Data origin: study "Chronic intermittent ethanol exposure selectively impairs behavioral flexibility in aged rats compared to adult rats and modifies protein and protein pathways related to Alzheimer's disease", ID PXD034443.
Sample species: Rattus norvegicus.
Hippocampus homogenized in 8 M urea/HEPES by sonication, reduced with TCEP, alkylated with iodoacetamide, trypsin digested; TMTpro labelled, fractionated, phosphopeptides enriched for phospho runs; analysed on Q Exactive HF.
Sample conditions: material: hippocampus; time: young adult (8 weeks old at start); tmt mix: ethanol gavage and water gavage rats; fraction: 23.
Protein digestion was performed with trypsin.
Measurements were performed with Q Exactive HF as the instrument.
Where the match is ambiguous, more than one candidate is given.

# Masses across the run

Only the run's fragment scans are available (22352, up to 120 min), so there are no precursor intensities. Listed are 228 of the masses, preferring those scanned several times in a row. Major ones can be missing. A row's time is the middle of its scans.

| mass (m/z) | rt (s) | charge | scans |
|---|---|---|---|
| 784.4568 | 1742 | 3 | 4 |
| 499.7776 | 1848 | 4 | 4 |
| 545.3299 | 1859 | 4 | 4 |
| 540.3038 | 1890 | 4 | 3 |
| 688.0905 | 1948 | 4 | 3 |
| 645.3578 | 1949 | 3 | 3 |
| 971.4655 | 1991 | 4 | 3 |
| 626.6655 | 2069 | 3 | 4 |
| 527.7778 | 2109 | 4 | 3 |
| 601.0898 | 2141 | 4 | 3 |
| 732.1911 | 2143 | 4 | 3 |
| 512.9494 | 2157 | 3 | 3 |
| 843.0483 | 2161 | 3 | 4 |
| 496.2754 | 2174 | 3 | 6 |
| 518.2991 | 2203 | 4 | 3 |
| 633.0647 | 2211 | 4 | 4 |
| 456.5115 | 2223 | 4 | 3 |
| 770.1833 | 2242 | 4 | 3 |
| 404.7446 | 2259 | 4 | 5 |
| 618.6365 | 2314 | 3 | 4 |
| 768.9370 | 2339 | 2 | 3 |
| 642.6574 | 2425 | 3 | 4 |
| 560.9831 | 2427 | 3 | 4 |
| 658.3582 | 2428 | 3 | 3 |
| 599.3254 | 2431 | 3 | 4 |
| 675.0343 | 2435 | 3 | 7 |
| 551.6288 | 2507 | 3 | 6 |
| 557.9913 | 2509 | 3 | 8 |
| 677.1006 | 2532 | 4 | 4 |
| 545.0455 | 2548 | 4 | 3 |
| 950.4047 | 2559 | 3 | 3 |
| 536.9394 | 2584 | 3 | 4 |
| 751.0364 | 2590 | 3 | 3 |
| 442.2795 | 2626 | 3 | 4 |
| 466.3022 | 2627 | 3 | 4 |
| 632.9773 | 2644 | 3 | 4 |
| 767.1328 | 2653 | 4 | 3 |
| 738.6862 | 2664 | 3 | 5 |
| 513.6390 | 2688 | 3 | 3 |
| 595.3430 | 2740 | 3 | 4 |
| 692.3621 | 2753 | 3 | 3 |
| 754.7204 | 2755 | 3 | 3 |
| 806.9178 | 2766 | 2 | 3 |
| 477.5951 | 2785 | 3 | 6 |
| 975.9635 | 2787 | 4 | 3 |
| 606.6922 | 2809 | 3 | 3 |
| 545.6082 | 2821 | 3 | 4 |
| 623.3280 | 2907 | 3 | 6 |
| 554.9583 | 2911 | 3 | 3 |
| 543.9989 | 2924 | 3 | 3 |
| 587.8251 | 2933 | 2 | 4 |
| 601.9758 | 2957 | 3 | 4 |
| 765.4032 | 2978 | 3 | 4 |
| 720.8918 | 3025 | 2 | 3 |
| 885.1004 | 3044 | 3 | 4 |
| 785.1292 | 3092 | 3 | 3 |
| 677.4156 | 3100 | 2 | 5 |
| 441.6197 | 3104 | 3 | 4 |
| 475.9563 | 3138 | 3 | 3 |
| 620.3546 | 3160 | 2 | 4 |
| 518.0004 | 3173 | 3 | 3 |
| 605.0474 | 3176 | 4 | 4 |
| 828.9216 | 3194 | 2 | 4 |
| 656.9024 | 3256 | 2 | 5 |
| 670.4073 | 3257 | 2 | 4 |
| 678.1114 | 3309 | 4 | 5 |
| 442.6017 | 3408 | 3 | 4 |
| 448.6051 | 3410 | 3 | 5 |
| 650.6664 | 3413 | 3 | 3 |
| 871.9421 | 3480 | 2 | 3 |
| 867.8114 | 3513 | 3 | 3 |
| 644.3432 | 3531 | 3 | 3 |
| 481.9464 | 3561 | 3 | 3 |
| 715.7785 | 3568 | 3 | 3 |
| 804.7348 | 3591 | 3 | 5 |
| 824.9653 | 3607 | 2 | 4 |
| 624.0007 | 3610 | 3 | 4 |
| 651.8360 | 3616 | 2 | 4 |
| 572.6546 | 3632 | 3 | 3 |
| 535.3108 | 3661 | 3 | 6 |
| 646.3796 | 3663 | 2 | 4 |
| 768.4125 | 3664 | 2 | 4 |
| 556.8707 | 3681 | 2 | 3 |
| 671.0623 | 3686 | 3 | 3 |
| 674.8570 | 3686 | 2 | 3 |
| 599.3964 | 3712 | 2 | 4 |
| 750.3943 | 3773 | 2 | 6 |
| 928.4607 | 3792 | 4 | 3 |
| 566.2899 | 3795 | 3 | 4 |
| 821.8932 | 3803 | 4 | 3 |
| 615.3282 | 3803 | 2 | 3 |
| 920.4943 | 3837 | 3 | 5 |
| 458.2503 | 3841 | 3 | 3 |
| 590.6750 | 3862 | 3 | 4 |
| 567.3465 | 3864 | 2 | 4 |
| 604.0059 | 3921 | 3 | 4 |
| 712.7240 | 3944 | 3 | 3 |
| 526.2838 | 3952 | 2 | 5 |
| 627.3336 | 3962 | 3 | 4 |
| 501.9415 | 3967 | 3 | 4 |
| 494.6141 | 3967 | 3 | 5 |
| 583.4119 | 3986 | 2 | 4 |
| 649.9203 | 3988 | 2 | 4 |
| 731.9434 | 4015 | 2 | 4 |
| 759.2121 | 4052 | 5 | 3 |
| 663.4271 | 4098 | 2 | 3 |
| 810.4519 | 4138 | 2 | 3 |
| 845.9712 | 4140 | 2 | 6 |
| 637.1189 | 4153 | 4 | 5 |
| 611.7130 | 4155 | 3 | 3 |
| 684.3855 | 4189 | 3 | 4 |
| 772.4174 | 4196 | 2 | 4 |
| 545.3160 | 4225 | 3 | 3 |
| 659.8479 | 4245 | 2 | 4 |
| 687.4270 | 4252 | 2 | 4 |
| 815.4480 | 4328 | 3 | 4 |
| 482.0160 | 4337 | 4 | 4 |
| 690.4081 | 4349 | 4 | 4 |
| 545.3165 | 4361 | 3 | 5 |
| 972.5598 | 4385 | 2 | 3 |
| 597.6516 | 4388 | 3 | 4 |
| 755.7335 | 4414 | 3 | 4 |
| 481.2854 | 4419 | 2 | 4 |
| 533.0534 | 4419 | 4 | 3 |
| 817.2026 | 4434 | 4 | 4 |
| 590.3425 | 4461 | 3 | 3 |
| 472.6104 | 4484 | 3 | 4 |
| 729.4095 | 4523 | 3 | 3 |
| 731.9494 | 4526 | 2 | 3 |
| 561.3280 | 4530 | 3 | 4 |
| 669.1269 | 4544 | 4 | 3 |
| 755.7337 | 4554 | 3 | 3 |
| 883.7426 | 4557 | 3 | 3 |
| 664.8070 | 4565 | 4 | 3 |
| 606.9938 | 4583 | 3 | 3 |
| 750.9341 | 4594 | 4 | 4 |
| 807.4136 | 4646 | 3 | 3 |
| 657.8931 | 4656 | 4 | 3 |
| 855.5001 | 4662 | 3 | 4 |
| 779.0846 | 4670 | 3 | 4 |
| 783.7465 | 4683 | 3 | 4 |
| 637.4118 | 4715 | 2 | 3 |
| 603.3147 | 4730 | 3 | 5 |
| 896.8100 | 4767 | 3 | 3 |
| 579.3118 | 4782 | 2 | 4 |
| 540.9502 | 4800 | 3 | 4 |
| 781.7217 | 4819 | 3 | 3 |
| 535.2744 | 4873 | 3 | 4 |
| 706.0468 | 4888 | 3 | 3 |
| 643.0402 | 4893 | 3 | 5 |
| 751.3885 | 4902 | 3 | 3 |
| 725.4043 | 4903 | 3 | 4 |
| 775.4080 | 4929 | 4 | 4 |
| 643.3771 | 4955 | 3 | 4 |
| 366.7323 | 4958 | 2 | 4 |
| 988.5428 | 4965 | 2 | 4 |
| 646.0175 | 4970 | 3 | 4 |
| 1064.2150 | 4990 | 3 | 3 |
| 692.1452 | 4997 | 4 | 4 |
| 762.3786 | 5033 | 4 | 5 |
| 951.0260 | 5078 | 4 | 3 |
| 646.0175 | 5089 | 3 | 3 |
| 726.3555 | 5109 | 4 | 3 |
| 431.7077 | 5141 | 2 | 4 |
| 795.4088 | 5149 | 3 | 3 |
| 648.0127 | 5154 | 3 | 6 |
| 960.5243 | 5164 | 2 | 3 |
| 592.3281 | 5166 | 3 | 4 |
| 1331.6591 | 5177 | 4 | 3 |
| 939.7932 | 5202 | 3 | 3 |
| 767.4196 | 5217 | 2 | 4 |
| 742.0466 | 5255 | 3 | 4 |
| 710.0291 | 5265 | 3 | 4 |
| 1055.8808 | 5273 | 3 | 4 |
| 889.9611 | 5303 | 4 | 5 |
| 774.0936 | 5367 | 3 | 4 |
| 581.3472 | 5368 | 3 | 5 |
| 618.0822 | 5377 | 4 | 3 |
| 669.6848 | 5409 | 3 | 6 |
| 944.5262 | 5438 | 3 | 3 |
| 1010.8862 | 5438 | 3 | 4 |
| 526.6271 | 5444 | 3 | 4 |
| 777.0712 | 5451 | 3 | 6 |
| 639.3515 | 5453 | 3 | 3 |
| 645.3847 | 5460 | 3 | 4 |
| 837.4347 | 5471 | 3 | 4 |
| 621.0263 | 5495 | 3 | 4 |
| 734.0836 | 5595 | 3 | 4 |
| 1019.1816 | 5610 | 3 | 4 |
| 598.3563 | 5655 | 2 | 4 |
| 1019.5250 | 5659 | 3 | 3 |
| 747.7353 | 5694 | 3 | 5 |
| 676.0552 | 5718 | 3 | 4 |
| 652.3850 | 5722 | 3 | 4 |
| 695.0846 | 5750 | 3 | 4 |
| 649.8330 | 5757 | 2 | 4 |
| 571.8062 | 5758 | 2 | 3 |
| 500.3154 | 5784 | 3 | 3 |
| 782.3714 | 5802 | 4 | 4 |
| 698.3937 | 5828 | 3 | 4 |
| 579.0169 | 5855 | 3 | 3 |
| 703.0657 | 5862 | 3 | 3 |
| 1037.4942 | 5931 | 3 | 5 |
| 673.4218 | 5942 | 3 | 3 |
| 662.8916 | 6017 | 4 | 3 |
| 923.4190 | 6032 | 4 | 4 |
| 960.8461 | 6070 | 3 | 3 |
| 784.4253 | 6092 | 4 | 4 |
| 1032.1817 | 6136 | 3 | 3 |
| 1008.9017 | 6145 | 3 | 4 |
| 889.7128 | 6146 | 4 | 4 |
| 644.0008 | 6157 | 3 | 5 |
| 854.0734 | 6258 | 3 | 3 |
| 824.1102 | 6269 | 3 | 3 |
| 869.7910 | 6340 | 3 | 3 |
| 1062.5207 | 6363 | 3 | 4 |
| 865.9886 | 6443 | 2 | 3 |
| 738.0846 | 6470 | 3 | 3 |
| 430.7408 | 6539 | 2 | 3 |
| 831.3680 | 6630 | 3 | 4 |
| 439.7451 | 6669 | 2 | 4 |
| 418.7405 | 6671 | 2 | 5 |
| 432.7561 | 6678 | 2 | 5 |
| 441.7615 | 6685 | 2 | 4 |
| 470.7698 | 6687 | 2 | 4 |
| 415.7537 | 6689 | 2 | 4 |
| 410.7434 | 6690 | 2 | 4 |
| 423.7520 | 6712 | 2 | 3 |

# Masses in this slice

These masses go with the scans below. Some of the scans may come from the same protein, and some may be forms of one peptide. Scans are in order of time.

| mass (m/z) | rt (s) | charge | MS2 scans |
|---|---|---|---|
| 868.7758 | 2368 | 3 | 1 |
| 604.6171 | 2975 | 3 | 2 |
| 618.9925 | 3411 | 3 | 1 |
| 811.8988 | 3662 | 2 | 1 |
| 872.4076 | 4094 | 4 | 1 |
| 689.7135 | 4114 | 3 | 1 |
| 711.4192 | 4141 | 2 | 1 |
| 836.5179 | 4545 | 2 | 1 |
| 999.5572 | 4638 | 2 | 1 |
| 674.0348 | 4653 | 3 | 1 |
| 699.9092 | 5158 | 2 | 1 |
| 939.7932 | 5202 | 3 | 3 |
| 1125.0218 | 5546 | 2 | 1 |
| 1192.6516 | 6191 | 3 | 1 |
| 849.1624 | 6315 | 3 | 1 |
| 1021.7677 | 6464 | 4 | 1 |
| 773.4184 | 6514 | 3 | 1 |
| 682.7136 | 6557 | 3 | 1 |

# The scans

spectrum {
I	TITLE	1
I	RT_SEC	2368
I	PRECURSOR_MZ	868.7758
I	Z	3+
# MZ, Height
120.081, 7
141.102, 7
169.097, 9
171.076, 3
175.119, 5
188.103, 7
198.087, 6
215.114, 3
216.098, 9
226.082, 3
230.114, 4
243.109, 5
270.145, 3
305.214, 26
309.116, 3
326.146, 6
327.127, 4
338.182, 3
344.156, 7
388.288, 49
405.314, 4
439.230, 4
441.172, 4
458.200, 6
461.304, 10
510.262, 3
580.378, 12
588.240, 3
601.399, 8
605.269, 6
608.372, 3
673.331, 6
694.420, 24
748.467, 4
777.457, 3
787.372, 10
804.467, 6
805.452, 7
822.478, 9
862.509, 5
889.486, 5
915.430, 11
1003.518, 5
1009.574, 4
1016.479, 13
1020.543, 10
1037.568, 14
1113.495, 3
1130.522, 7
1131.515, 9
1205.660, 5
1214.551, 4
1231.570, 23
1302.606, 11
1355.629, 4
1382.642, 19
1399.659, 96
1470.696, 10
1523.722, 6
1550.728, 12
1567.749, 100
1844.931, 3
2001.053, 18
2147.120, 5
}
Ion assignments:
120.081 → imm(F)
141.102 → int(PA-CO)
169.097 → int(PA)
175.119 → y1
188.103 → a2
198.087 → b2-H2O
215.114 → int(QN-CO)
216.098 → b2
230.114 → int(TQ)
243.109 → int(QN)
270.145 → int(PAT)
305.214 → whole tag
326.146 → b3-H2O
327.127 → b3-NH3
338.182 → y2
344.156 → b3
439.230 → y3
441.172 → b4-NH3
458.200 → b4
510.262 → y4
580.378 → int(FK(tmtpro))
588.240 → b5-NH3
601.399 → int(K(tmtpro)PA)
605.269 → b5
673.331 → y5
694.420 → int(NFK(tmtpro))
748.467 → int(FK(tmtpro)PA)
787.372 → y6
822.478 → int(QNFK(tmtpro))
915.430 → y7
1009.574 → a6
1016.479 → y8
1020.543 → b6-NH3
1037.568 → b6
1113.495 → y9-NH3
1130.522 → y9
1205.660 → b8
1214.551 → y10-NH3
1231.570 → y10
1302.606 → y11
1382.642 → y12-NH3
1399.659 → y12
1470.696 → y13
1550.728 → y14-NH3
1567.749 → y14
2147.120 → y16
Candidates, best first:
* NTQNFK(tmtpro)PAPATNTQNYATYR (prob. 99%)
Protein: Glutamate receptor 3 (Gria3, P19492)

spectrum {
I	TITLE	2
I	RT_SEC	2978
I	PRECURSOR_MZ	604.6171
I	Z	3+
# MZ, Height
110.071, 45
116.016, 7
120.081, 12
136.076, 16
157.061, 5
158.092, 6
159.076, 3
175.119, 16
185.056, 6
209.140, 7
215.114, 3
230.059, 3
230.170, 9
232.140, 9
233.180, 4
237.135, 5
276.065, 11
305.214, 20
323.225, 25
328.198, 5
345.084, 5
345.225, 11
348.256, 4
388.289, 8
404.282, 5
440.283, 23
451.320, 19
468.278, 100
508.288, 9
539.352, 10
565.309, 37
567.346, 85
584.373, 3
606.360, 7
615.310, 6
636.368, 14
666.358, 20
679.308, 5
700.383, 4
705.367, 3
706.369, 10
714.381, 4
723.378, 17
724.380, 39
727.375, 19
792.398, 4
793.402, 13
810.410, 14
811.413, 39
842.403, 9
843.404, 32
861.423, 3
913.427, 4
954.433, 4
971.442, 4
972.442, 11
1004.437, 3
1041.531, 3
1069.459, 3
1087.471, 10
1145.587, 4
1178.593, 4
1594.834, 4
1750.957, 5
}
Ion assignments:
136.076 → imm(Y)
158.092 → y1-NH3
159.076 → int(GT)
175.119 → y1
215.114 → y2-NH3
232.140 → y2
276.065 → int(C(cam)D)
305.214 → whole tag
328.198 → y3-NH3
345.225 → y3
440.283 → a1
468.278 → b1
508.288 → y4
539.352 → a2
565.309 → y5
567.346 → b2
666.358 → y6
705.367 → y7-H2O
723.378 → y7
727.375 → b3
792.398 → y8-H2O
810.410 → y8
842.403 → b4
Candidates, best first:
* (tmtpro)-YVC(cam)DC(cam)SGTGYLGR (prob. 99%)
Protein: Neurexin-1 (Nrxn1, Q63372)

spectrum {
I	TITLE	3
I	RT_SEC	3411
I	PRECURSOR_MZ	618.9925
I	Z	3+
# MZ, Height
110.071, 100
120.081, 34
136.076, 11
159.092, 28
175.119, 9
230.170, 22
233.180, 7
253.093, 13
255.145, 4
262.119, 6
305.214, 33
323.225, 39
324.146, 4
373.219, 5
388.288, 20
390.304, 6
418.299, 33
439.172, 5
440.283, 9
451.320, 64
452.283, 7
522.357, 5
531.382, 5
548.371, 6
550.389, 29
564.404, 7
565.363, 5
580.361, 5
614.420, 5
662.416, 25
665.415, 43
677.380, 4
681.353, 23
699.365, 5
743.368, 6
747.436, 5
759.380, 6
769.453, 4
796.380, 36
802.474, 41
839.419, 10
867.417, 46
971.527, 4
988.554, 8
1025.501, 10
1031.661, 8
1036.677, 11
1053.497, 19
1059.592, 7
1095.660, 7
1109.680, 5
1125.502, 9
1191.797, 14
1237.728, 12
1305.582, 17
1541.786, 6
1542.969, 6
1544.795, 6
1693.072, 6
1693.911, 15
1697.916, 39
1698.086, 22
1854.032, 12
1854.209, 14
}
Ion assignments:
110.071 → imm(H)
120.081 → imm(F)
159.092 → imm(W)
253.093 → int(HD)
305.214 → whole tag
324.146 → int(WH)
439.172 → int(WHD)
451.320 → y1
452.283 → b1
550.389 → y2
665.415 → y3
681.353 → b3
796.380 → b4
802.474 → y4
839.419 → a5
867.417 → b5
971.527 → y5-NH3
988.554 → y5
1025.501 → a6
1053.497 → b6
1059.592 → y6
1305.582 → b8
Candidates, best first:
* (tmtpro)-FNDN(deam)AWHDVK(tmtpro) (prob. 99%)
Protein: Neurexin-1 (Nrxn1, Q63372) (or a close relative)

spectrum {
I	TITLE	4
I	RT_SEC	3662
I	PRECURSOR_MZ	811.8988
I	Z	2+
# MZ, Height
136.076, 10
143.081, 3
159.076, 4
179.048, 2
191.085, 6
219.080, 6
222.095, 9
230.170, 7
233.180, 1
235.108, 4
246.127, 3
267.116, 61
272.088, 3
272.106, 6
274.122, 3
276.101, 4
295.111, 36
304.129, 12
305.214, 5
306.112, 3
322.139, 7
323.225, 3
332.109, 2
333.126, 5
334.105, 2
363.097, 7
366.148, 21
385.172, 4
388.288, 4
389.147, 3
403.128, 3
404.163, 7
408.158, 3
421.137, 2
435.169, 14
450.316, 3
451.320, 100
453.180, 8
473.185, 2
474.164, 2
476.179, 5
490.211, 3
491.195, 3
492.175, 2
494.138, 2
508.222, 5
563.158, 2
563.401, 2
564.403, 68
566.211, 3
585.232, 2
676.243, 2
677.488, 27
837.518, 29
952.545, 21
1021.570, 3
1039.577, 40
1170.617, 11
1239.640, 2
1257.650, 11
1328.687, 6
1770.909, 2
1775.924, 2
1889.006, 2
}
Ion assignments:
136.076 → imm(Y)
159.076 → int(AS)
191.085 → int(SM-CO)
219.080 → int(SM)
235.108 → int(YA)
246.127 → int(C(cam)L-CO)
267.116 → a2
274.122 → int(C(cam)L)
295.111 → b2
304.129 → int(YAS-H2O)
305.214 → whole tag
306.112 → int(SMS)
322.139 → int(YAS)
334.105 → int(MSD)
363.097 → int(SDC(cam))
366.148 → b3
389.147 → int(DC(cam)L)
421.137 → int(SMSD)
435.169 → b4-H2O
451.320 → y1
453.180 → b4
476.179 → int(SDC(cam)L)
494.138 → int(MSDC(cam))
564.403 → y2
566.211 → b5-H2O
677.488 → y3
837.518 → y4
952.545 → y5
1021.570 → y6-H2O
1039.577 → y6
1170.617 → y7
1239.640 → y8-H2O
1257.650 → y8
1328.687 → y9
Candidates, best first:
* MYASMSDC(cam)LIK(tmtpro) (prob. 99%)
Protein: Mitochondrial glutamate carrier 1 (Slc25a22, A0A0G2K5L2)

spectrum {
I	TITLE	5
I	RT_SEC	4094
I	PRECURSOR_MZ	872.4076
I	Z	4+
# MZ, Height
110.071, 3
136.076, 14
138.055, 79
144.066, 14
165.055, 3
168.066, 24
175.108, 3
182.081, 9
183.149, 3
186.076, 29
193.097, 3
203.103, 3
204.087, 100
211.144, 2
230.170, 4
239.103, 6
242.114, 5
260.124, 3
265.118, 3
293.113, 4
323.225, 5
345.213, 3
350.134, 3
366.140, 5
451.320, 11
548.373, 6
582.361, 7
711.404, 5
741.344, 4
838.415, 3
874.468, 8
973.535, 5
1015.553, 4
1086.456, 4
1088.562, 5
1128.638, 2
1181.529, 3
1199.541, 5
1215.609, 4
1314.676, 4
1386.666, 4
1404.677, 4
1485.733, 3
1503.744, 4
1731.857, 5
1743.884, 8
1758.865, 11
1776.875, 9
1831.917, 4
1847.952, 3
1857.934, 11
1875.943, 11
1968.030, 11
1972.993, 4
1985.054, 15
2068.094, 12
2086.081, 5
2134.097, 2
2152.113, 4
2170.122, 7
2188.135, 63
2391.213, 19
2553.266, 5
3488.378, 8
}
Ion assignments:
136.076 → imm(Y)
138.055 → ox HexNAc fragment
144.066 → ox HexNAc fragment
168.066 → ox HexNAc-2H2O
186.076 → ox HexNAc-H2O
204.087 → ox HexNAc
265.118 → int(YT)
293.113 → int(YE)
366.140 → ox HexHexNAc
451.320 → y1
582.361 → y2
711.404 → y3
874.468 → y4
973.535 → y5
1088.562 → y6
1386.666 → b9-NH3
1985.054 → Y0
2188.135 → Y1
2391.213 → Y2
2553.266 → Y3
Candidates, best first:
* (tmtpro)-TN(HexNAc5Hex3)YTIDVYEMK(tmtpro) (prob. 90%)
Protein: Glutamate receptor 3 (Gria3, P19492)

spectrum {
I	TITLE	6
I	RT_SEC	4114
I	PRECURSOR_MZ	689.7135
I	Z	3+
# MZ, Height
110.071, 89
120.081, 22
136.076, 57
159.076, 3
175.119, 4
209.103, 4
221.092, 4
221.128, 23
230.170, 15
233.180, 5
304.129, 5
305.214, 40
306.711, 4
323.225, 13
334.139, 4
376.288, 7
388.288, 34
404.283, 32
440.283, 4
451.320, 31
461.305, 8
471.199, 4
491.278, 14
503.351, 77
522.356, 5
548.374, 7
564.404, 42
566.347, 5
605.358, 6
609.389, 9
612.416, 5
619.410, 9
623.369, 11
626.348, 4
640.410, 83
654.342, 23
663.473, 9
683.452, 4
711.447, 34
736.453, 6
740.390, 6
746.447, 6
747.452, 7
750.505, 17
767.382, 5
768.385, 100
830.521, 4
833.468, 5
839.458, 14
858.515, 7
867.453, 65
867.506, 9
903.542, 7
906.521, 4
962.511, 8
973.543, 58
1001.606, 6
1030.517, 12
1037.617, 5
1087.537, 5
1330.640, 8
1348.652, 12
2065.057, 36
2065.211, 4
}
Ion assignments:
136.076 → imm(Y)
305.214 → whole tag
491.278 → b2
564.404 → y2
619.410 → int(SVK(tmtpro))
626.348 → a3
654.342 → b3
663.473 → y3
740.390 → a4
750.505 → y4
768.385 → b4
839.458 → a5
867.453 → b5
1030.517 → b6
1037.617 → y7
1087.537 → b7
Candidates, best first:
* (tmtpro)-EGYNVYGTESVK(tmtpro)I (prob. 99%)
Protein: Glutamate receptor 3 (Gria3, P19492)

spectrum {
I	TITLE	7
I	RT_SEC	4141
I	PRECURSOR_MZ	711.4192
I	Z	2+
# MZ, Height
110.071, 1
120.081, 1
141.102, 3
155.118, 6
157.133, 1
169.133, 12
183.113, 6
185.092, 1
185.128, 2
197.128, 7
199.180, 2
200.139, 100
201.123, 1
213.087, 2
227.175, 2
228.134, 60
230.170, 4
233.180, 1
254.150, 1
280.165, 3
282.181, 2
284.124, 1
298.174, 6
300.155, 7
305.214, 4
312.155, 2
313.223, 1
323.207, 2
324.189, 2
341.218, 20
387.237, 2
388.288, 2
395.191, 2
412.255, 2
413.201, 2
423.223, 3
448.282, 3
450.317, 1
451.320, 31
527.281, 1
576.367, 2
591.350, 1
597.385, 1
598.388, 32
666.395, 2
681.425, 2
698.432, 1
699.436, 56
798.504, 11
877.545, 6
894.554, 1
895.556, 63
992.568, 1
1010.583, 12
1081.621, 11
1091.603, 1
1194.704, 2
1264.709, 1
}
Ion assignments:
120.081 → imm(F)
157.133 → int(IA-CO)
169.133 → int(PV-CO)
183.113 → int(VT-H2O)
185.092 → int(DP-CO)
185.128 → int(IA)
197.128 → int(PV)
199.180 → int(II-CO)
200.139 → a2
201.123 → int(VT)
213.087 → int(DP)
227.175 → int(II)
228.134 → b2
280.165 → int(PVT-H2O)
284.124 → int(ADP)
298.174 → int(PVT)
300.155 → int(IAD)
305.214 → whole tag
312.155 → int(DPV)
313.223 → a3
323.207 → b3-H2O
324.189 → b3-NH3
341.218 → b3
412.255 → b4
413.201 → int(DPVT)
448.282 → y5++
451.320 → y1
527.281 → b5
598.388 → y2
681.425 → y3-H2O
699.436 → y3
798.504 → y4
877.545 → y5-H2O
895.556 → y5
992.568 → y6-H2O
1010.583 → y6
1081.621 → y7
1194.704 → y8
Candidates, best first:
* NIIADPVTFK(tmtpro) (prob. 99%)
Protein: Neurexin-1 (Nrxn1, Q63372) (or a close relative)

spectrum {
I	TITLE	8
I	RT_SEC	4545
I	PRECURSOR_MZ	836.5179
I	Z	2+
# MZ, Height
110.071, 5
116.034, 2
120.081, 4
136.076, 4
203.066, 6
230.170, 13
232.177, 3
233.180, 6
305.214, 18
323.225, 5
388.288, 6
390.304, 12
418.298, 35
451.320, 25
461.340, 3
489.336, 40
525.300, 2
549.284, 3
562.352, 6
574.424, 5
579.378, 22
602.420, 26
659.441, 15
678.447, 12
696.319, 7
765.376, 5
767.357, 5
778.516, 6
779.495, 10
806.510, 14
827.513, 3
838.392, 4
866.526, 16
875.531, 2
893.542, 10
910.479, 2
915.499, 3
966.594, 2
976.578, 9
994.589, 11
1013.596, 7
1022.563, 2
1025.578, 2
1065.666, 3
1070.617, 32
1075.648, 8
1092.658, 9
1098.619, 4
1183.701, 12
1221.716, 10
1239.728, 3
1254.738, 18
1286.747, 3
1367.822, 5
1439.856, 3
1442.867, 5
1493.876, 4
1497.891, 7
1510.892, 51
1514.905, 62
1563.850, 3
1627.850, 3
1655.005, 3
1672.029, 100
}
Ion assignments:
120.081 → imm(F)
305.214 → whole tag
390.304 → a1
418.298 → b1
451.320 → y1
461.340 → a2
489.336 → b2
562.352 → y2-NH3
574.424 → a3
579.378 → y2
602.420 → b3
659.441 → b4
678.447 → y3
778.516 → a5
779.495 → y4
806.510 → b5
827.513 → prec-H2O++
866.526 → y5
875.531 → b6-H2O
893.542 → b6
966.594 → a7
976.578 → b7-H2O
994.589 → b7
1013.596 → y6
1070.617 → y7
1075.648 → b8-H2O
1183.701 → y8
1221.716 → b9
1254.738 → y9
1672.029 → prec
Candidates, best first:
* (tmtpro)-LAIGFSTVQK(tmtpro) (prob. 99%)
Protein: Neurexin-1 (Nrxn1, Q63372)

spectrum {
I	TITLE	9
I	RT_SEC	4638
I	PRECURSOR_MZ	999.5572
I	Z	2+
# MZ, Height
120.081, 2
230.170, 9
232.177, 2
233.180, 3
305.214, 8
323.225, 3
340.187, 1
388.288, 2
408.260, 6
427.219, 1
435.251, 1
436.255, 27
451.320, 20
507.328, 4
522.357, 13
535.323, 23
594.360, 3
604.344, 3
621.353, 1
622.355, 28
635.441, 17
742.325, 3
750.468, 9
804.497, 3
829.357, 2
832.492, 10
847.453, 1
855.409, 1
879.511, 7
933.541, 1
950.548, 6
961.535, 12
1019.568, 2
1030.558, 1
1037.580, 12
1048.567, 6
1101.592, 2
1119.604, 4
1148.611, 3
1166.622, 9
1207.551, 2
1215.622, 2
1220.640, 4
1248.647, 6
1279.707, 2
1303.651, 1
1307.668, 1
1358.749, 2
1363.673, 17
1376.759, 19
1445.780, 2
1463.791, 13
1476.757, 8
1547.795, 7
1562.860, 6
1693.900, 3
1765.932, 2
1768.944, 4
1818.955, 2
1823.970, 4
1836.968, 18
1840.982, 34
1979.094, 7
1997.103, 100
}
Ion assignments:
305.214 → whole tag
340.187 → int(PIE)
408.260 → a1
427.219 → int(SPIE)
436.255 → b1
451.320 → y1
507.328 → a2
522.357 → y2
535.323 → b2
594.360 → a3
604.344 → b3-H2O
622.355 → b3
635.441 → y3
750.468 → y4
804.497 → a5
832.492 → b5
879.511 → y5
933.541 → a6
950.548 → y6
961.535 → b6
1019.568 → y7-H2O
1030.558 → b7-H2O
1037.580 → y7
1048.567 → b7
1101.592 → b8-H2O
1119.604 → b8
1148.611 → y8-H2O
1166.622 → y8
1248.647 → b9
1279.707 → y9
1358.749 → y10-H2O
1363.673 → b10
1376.759 → y10
1445.780 → y11-H2O
1463.791 → y11
1476.757 → b11
1547.795 → b12
1562.860 → y12
Candidates, best first:
* (tmtpro)-MVSPIESAEDLAK(tmtpro) (prob. 99%)
Protein: Glutamate receptor 3 (Gria3, P19492) (or a close relative)

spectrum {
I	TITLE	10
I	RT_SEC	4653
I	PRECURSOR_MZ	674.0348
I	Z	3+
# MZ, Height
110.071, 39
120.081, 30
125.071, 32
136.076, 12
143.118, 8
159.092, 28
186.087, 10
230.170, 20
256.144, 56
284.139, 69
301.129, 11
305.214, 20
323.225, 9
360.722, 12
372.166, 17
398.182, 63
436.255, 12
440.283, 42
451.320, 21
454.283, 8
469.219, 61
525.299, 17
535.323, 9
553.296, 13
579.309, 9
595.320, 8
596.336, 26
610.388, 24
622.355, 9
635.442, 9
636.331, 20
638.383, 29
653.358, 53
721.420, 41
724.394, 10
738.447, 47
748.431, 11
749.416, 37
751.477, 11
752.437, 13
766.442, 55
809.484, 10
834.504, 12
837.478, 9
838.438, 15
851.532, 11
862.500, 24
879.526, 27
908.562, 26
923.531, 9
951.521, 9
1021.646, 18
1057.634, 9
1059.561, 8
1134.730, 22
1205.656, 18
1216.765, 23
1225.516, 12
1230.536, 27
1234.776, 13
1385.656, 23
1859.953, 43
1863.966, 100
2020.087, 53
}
Ion assignments:
305.214 → whole tag
436.255 → b1
451.320 → y1
535.323 → b2
622.355 → b3
635.442 → y3
1385.656 → b10
2020.087 → prec
Candidates, best first:
* (tmtpro)-MVSPIESAEDLAK(tmtpro) + a sodium ion in place of a proton (+21.982 Da) (site open) (prob. 40%)
Protein: Glutamate receptor 3 (Gria3, P19492) (or a close relative), if the peptide is right

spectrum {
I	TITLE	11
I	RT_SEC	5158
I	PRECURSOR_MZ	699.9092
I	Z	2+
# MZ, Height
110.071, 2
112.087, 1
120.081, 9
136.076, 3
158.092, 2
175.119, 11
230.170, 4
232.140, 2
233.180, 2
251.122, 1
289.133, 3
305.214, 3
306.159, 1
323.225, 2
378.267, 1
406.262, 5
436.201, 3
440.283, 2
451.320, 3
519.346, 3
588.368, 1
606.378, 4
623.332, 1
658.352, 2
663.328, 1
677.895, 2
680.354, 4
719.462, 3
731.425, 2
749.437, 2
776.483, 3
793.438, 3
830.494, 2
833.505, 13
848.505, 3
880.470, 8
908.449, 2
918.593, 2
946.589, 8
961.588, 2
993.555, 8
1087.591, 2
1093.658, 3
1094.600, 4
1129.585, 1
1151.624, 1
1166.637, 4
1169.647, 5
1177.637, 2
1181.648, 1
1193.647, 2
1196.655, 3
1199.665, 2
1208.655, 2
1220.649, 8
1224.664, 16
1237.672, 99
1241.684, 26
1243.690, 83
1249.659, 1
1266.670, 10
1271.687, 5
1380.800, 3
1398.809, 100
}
Ion assignments:
112.087 → imm(R-NH3)
120.081 → imm(F)
158.092 → y1-NH3
175.119 → y1
289.133 → y2-NH3
305.214 → whole tag
306.159 → y2
378.267 → a1
406.262 → b1
436.201 → y3-NH3
519.346 → b2
588.368 → b3-H2O
606.378 → b3
623.332 → y5
663.328 → y6-NH3
680.354 → y6
719.462 → b4
776.483 → b5
793.438 → y7
833.505 → b6
880.470 → y8
918.593 → a7
946.589 → b7
993.555 → y9
1093.658 → b8
1398.809 → prec
Candidates, best first:
* (tmtpro)-TISIGGLFMR (prob. 99%)
Protein: Glutamate receptor 3 (Gria3, P19492)

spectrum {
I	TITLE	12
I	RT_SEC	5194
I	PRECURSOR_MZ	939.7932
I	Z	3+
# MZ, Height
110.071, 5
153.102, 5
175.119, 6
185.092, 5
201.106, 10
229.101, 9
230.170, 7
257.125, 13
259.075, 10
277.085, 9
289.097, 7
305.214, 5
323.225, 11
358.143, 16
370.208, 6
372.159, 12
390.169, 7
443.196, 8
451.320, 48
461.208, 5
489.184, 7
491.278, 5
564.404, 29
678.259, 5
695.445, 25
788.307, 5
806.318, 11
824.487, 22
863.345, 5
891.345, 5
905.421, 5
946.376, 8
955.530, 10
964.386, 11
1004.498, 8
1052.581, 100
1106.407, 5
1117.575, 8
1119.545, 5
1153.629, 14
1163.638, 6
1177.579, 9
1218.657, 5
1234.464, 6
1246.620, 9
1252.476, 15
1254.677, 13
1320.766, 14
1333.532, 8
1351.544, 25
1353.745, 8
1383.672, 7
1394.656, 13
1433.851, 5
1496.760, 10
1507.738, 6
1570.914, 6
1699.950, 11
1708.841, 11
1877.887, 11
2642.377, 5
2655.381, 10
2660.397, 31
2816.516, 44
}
Ion assignments:
201.106 → int(PM-CO)
229.101 → int(PM)
259.075 → b2-H2O
277.085 → b2
289.097 → int(C(cam)Q)
305.214 → whole tag
358.143 → int(PME)
372.159 → b3-H2O
390.169 → b3
443.196 → b4-H2O
451.320 → y1
461.208 → b4
489.184 → int(PMEM)
564.404 → y2
678.259 → b6
695.445 → y3
788.307 → b8-H2O
806.318 → b8
824.487 → y4
863.345 → b9
946.376 → b10-H2O
955.530 → y5
964.386 → b10
1052.581 → y6
1106.407 → b11-H2O
1153.629 → y7
1234.464 → b12-H2O
1252.476 → b12
1254.677 → y8
1333.532 → b13-H2O
1351.544 → b13
1353.745 → y9
Candidates, best first:
* EM(ox)LAGC(cam)GAGTC(cam)QVIVTTPMEMLK(tmtpro) (prob. 99%)
Protein: Mitochondrial glutamate carrier 1 (Slc25a22, A0A0G2K5L2)

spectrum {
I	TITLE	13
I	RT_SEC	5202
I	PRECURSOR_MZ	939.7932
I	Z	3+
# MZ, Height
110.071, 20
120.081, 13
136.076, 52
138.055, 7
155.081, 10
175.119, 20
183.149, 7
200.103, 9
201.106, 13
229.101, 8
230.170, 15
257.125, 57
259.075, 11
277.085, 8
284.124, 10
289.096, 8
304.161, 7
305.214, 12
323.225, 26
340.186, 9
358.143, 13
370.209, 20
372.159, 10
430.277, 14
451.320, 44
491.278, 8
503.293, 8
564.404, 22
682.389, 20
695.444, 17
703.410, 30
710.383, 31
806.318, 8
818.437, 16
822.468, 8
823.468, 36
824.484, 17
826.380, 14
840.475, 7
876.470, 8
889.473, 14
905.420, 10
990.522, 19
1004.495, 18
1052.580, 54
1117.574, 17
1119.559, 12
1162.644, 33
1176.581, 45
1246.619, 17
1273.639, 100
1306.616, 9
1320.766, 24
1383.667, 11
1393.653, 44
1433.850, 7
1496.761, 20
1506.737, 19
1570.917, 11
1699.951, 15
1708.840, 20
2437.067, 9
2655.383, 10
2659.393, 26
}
Same precursor as scan 12 and at about the same time. Recurring here: scan 12's b2, b8, y1, y2, y3, y4 and y6.
Ion assignments:
259.075 → b2-H2O
277.085 → b2
305.214 → whole tag
372.159 → b3-H2O
451.320 → y1
564.404 → y2
695.444 → y3
806.318 → b8
824.484 → y4
1052.580 → y6
Candidates, best first:
* EM(ox)LAGC(cam)GAGTC(cam)QVIVTTPMEMLK(tmtpro) (prob. 90%)
Protein: Mitochondrial glutamate carrier 1 (Slc25a22, A0A0G2K5L2)

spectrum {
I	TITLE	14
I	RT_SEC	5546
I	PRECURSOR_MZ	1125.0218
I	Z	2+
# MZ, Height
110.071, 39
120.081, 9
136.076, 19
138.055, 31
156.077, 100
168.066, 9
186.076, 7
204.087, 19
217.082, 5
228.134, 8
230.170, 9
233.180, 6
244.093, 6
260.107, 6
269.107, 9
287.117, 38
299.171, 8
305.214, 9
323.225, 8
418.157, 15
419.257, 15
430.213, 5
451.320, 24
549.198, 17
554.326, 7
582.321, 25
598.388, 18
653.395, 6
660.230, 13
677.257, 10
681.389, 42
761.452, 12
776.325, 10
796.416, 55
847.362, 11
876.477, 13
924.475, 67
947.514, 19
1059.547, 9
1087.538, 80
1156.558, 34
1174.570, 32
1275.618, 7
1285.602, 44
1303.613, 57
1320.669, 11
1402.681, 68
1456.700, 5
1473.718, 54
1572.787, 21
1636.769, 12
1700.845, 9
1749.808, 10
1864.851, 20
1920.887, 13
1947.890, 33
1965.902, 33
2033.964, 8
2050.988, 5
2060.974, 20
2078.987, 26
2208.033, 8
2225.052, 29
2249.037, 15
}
Ion assignments:
110.071 → imm(H)
136.076 → imm(Y)
156.077 → y1
217.082 → int(SE)
228.134 → int(VQ)
244.093 → int(DQ)
260.107 → int(QM)
269.107 → y2-H2O
287.117 → y2
299.171 → int(AVQ)
305.214 → whole tag
418.157 → y3
419.257 → b1
430.213 → int(AVQM)
549.198 → y4
554.326 → a2
582.321 → b2
653.395 → a3
660.230 → y5-NH3
677.257 → y5
681.389 → b3
776.325 → y6
796.416 → b4
847.362 → y7
924.475 → b5
1059.547 → a6
1087.538 → b6
1156.558 → b7-H2O
1174.570 → b7
1275.618 → a8
1285.602 → b8-H2O
1303.613 → b8
1402.681 → b9
1456.700 → b10-NH3
1473.718 → b10
1572.787 → b11
1700.845 → b12
2249.037 → prec
Candidates, best first:
* (tmtpro)-NYVDQYSEVAVQMMMH (prob. 99%)
Protein: Prosaposin (Psap, P10960)

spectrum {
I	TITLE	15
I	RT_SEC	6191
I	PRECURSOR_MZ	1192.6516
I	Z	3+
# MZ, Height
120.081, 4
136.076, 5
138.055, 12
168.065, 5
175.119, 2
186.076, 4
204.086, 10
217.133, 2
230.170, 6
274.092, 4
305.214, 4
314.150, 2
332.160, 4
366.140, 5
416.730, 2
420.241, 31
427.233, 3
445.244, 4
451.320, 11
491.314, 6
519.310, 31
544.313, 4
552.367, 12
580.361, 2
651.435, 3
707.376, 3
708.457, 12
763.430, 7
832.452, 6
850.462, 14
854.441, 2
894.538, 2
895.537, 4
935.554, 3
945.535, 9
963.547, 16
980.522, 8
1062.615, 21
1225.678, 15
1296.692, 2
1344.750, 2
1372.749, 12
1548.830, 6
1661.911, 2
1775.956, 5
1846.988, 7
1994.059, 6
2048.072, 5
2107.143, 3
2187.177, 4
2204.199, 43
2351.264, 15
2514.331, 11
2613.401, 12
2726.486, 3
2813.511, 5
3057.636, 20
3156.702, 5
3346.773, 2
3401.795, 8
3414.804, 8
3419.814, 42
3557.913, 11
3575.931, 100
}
Ion assignments:
120.081 → imm(F)
136.076 → imm(Y)
305.214 → whole tag
314.150 → int(PFS-H2O)
332.160 → int(PFS)
420.241 → b1
445.244 → int(PFSI)
451.320 → y1
491.314 → a2
519.310 → b2
544.313 → int(PFSIV)
580.361 → y2
707.376 → int(PFSIVY)
763.430 → b4
832.452 → b5-H2O
850.462 → b5
935.554 → a6
945.535 → b6-H2O
963.547 → b6
980.522 → y6
1062.615 → b7
1225.678 → b8
1344.750 → a9
1372.749 → b9
1548.830 → y11
1661.911 → y12
1775.956 → y13
1846.988 → y14
1994.059 → y15
2107.143 → y16
2187.177 → y17-NH3
2204.199 → y17
2351.264 → y18
2514.331 → y19
2613.401 → y20
2726.486 → y21
2813.511 → y22
3057.636 → y24
3156.702 → y25
3575.931 → prec
Candidates, best first:
* (tmtpro)-DVPFSIVYFPLFANLNQLGRPSSEEK(tmtpro) (prob. 99%)
Protein: Mitochondrial glutamate carrier 1 (Slc25a22, A0A0G2K5L2)

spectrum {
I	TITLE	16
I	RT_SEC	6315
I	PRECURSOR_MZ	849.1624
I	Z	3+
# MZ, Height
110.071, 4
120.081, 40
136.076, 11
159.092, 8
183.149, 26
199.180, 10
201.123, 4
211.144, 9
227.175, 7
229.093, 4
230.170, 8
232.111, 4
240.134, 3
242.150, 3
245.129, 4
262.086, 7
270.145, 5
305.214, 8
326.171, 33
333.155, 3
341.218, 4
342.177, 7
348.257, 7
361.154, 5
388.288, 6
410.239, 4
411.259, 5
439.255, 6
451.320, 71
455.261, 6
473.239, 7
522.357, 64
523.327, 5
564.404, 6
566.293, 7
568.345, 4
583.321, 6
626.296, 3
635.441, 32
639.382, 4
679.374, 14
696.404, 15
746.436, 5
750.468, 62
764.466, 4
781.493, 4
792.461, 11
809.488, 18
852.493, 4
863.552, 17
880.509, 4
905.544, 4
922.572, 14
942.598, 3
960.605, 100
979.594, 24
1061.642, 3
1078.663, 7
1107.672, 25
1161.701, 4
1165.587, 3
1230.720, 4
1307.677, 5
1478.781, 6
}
Ion assignments:
120.081 → imm(F)
183.149 → int(PI-CO)
199.180 → a2
201.123 → int(VT)
211.144 → int(PI)
227.175 → b2
229.093 → int(NGG)
242.150 → int(GIA)
245.129 → int(FP)
262.086 → int(TC(cam))
305.214 → whole tag
326.171 → int(PID)
341.218 → b3
342.177 → int(INGG)
361.154 → int(VTC(cam))
439.255 → int(PIDL)
451.320 → y1
455.261 → b5
473.239 → int(FPID)
522.357 → y2
568.345 → b6
635.441 → y3
639.382 → b7
679.374 → b8-NH3
696.404 → b8
750.468 → y4
781.493 → a9
792.461 → b9-NH3
809.488 → b9
863.552 → y5
905.544 → b10-NH3
922.572 → b10
942.598 → y6-H2O
960.605 → y6
979.594 → b11
1061.642 → b12-NH3
1078.663 → b12
1107.672 → y7
1161.701 → b13-H2O
Candidates, best first:
* LINGGIAGLIGVTC(cam)VFPIDLAK(tmtpro) (prob. 99%)
Protein: Mitochondrial glutamate carrier 1 (Slc25a22, A0A0G2K5L2)

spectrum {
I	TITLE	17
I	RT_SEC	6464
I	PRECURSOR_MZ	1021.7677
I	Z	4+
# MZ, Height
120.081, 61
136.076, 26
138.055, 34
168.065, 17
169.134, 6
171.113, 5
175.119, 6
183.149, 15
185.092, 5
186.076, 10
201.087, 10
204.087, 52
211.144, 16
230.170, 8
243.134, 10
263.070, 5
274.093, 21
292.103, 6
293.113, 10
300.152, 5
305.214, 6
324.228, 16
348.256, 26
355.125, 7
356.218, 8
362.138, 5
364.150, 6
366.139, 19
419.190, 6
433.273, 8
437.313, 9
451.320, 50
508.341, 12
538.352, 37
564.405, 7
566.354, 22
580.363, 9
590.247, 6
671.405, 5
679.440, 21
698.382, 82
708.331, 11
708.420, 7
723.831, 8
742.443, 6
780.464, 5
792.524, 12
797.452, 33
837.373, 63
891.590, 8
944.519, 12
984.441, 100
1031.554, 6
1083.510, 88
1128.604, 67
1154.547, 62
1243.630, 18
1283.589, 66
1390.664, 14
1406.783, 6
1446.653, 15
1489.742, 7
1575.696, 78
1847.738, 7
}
Ion assignments:
120.081 → imm(F)
136.076 → imm(Y)
171.113 → int(VA)
183.149 → int(PL-CO)
185.092 → int(PS)
201.087 → int(AE)
211.144 → int(PL)
243.134 → int(LE)
263.070 → int(M(ox)D)
293.113 → int(EY)
305.214 → whole tag
324.228 → int(PLL)
356.218 → int(LLE)
362.138 → int(VM(ox)D)
364.150 → int(AEY)
433.273 → b1
437.313 → int(PLLL)
451.320 → y1
538.352 → y2
566.354 → int(PLLLE)
679.440 → int(PLLLEI)
698.382 → y3
708.331 → b3
797.452 → y4
837.373 → b4
944.519 → y5
984.441 → b5
1031.554 → y6
1083.510 → b6
1128.604 → y7
1154.547 → b7
1243.630 → y8
1283.589 → b8
1390.664 → y9
1446.653 → b9
1489.742 → y10
1575.696 → b10
Candidates, best first:
* (tmtpro)-QC(cam)DEFVAEYEPLLLEILVEVM(ox)DPSFVC(cam)SK(tmtpro) (prob. 99%)
Protein: Prosaposin (Psap, P10960)

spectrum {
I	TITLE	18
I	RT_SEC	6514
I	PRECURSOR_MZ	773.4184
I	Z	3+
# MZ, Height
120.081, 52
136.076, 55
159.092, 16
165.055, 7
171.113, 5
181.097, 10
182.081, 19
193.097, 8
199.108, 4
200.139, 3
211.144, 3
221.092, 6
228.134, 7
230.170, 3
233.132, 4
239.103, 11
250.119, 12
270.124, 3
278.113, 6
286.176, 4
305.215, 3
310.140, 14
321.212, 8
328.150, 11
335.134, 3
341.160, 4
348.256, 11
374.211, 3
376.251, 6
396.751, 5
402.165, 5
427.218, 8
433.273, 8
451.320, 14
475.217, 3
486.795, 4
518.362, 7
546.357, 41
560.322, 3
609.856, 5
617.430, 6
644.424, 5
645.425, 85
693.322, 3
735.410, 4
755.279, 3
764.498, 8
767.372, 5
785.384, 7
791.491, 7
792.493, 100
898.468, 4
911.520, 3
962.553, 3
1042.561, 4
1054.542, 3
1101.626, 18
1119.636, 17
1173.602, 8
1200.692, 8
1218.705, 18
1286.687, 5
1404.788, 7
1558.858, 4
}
Ion assignments:
120.081 → imm(F)
136.076 → imm(Y)
159.092 → imm(W)
171.113 → int(GL)
181.097 → int(PT-H2O)
182.081 → y1
199.108 → int(PT)
200.139 → int(LN-CO)
221.092 → y2-H2O
228.134 → int(LN)
239.103 → y2
250.119 → int(NY-CO)
278.113 → int(NY)
286.176 → int(TAL)
305.215 → whole tag
310.140 → int(PTE-H2O)
328.150 → int(PTE)
335.134 → int(NYG)
348.256 → a1
376.251 → b1
402.165 → y3
427.218 → int(PTEV)
433.273 → b2
475.217 → int(FPTE)
518.362 → a3
546.357 → b3
617.430 → a4
645.425 → b4
764.498 → a5
792.493 → b5
1101.626 → b8-H2O
1119.636 → b8
1200.692 → b9-H2O
1218.705 → b9
1404.788 → b10
1558.858 → b12-H2O
Candidates, best first:
* (tmtpro)-AGLVFPTEVWTALLNYGY (prob. 99%)
Protein: Neurexin-1 (Nrxn1, Q63372)

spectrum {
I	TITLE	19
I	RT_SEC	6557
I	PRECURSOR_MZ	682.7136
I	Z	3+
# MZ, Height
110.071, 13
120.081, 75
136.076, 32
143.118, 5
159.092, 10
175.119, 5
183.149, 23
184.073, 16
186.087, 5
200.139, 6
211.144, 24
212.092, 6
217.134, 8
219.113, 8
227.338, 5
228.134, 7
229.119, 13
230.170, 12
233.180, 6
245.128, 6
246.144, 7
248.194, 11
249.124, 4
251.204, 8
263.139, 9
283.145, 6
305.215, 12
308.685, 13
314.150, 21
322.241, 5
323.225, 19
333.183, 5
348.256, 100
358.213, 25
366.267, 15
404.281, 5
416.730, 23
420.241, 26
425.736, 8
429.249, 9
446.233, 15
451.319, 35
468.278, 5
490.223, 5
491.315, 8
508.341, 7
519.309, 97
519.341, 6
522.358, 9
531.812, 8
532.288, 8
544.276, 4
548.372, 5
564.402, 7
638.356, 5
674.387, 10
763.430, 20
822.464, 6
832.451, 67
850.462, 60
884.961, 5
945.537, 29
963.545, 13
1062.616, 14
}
Compared with scan 15, this peptide measures about 1529.81 Da lighter. Shared peaks include scan 15's b1, b2, b4, b5, b6 and b7. Moved by the same mass: scan 15's y13 to 246.144 (y2 here), y17 to 674.387 (y6 here).
Ion assignments:
120.081 → imm(F)
136.076 → imm(Y)
183.149 → int(PL-CO)
186.087 → int(AN)
211.144 → int(PL)
217.134 → int(PF-CO)
219.113 → int(FA)
228.134 → y2-H2O
229.119 → y2-NH3
245.128 → int(PF)
246.144 → y2
263.139 → int(VY)
305.215 → whole tag
358.213 → int(FPL)
420.241 → b1
429.249 → int(PLFA)
491.315 → a2
519.309 → b2
674.387 → y6
763.430 → b4
822.464 → a5
832.451 → b5-H2O
850.462 → b5
945.537 → b6-H2O
963.545 → b6
1062.616 → b7
Candidates, best first:
* (tmtpro)-DVPFSIVYFPLFANL (prob. 99%)
Protein: Mitochondrial glutamate carrier 1 (Slc25a22, A0A0G2K5L2)

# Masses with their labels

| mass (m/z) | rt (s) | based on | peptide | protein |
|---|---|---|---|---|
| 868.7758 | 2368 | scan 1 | NTQNFK(tmtpro)PAPATNTQNYATYR | Gria3 |
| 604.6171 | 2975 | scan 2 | (tmtpro)-YVC(cam)DC(cam)SGTGYLGR | Nrxn1 |
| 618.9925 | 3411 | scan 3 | (tmtpro)-FNDN(deam)AWHDVK(tmtpro) | Nrxn1 (or a close relative) |
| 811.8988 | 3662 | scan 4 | MYASMSDC(cam)LIK(tmtpro) | Slc25a22 |
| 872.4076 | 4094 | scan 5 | (tmtpro)-TN(HexNAc5Hex3)YTIDVYEMK(tmtpro) | Gria3 |
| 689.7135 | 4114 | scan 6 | (tmtpro)-EGYNVYGTESVK(tmtpro)I | Gria3 |
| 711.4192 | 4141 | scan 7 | NIIADPVTFK(tmtpro) | Nrxn1 (or a close relative) |
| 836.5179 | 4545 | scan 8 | (tmtpro)-LAIGFSTVQK(tmtpro) | Nrxn1 |
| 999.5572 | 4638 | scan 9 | (tmtpro)-MVSPIESAEDLAK(tmtpro) | Gria3 (or a close relative) |
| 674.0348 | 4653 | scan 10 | (tmtpro)-MVSPIESAEDLAK(tmtpro) + a sodium ion in place of a proton (+21.982 Da) (site open) (only a guess) | Gria3 (or a close relative), if the peptide is right |
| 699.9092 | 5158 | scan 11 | (tmtpro)-TISIGGLFMR | Gria3 |
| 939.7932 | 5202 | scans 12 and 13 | EM(ox)LAGC(cam)GAGTC(cam)QVIVTTPMEMLK(tmtpro) | Slc25a22 |
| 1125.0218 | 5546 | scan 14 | (tmtpro)-NYVDQYSEVAVQMMMH | Psap |
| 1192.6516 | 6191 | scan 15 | (tmtpro)-DVPFSIVYFPLFANLNQLGRPSSEEK(tmtpro) | Slc25a22 |
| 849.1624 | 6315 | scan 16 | LINGGIAGLIGVTC(cam)VFPIDLAK(tmtpro) | Slc25a22 |
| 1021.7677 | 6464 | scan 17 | (tmtpro)-QC(cam)DEFVAEYEPLLLEILVEVM(ox)DPSFVC(cam)SK(tmtpro) | Psap |
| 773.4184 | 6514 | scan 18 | (tmtpro)-AGLVFPTEVWTALLNYGY | Nrxn1 |
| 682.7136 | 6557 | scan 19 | (tmtpro)-DVPFSIVYFPLFANL | Slc25a22 |

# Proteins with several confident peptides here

- Scans 1, 5, 6, 9 and 11: 5 peptides of Glutamate receptor 3 (Gria3, P19492). These scans cover residues 27-36, 373-383, 655-667 and 856-888 of its 888 residues. 1 of the peptides could also come from a close relative. Scan 10 may belong here too.
- Scans 2, 3, 7, 8 and 18: 5 peptides of Neurexin-1 (Nrxn1, Q63372). These scans cover residues 378-387, 646-663, 721-733, 924-933 and 1175-1184 of its 1530 residues. 2 of the peptides could also come from a close relative.
- Scans 4, 12, 13, 15, 16 and 19: 5 peptides of Mitochondrial glutamate carrier 1 (Slc25a22, A0A0G2K5L2). These scans cover residues 12-33, 45-55, 106-128 and 197-222 of its 323 residues.
- Scans 14 and 17: 2 peptides of Prosaposin (Psap, P10960). These scans cover residues 242-257 and 480-508 of its 554 residues.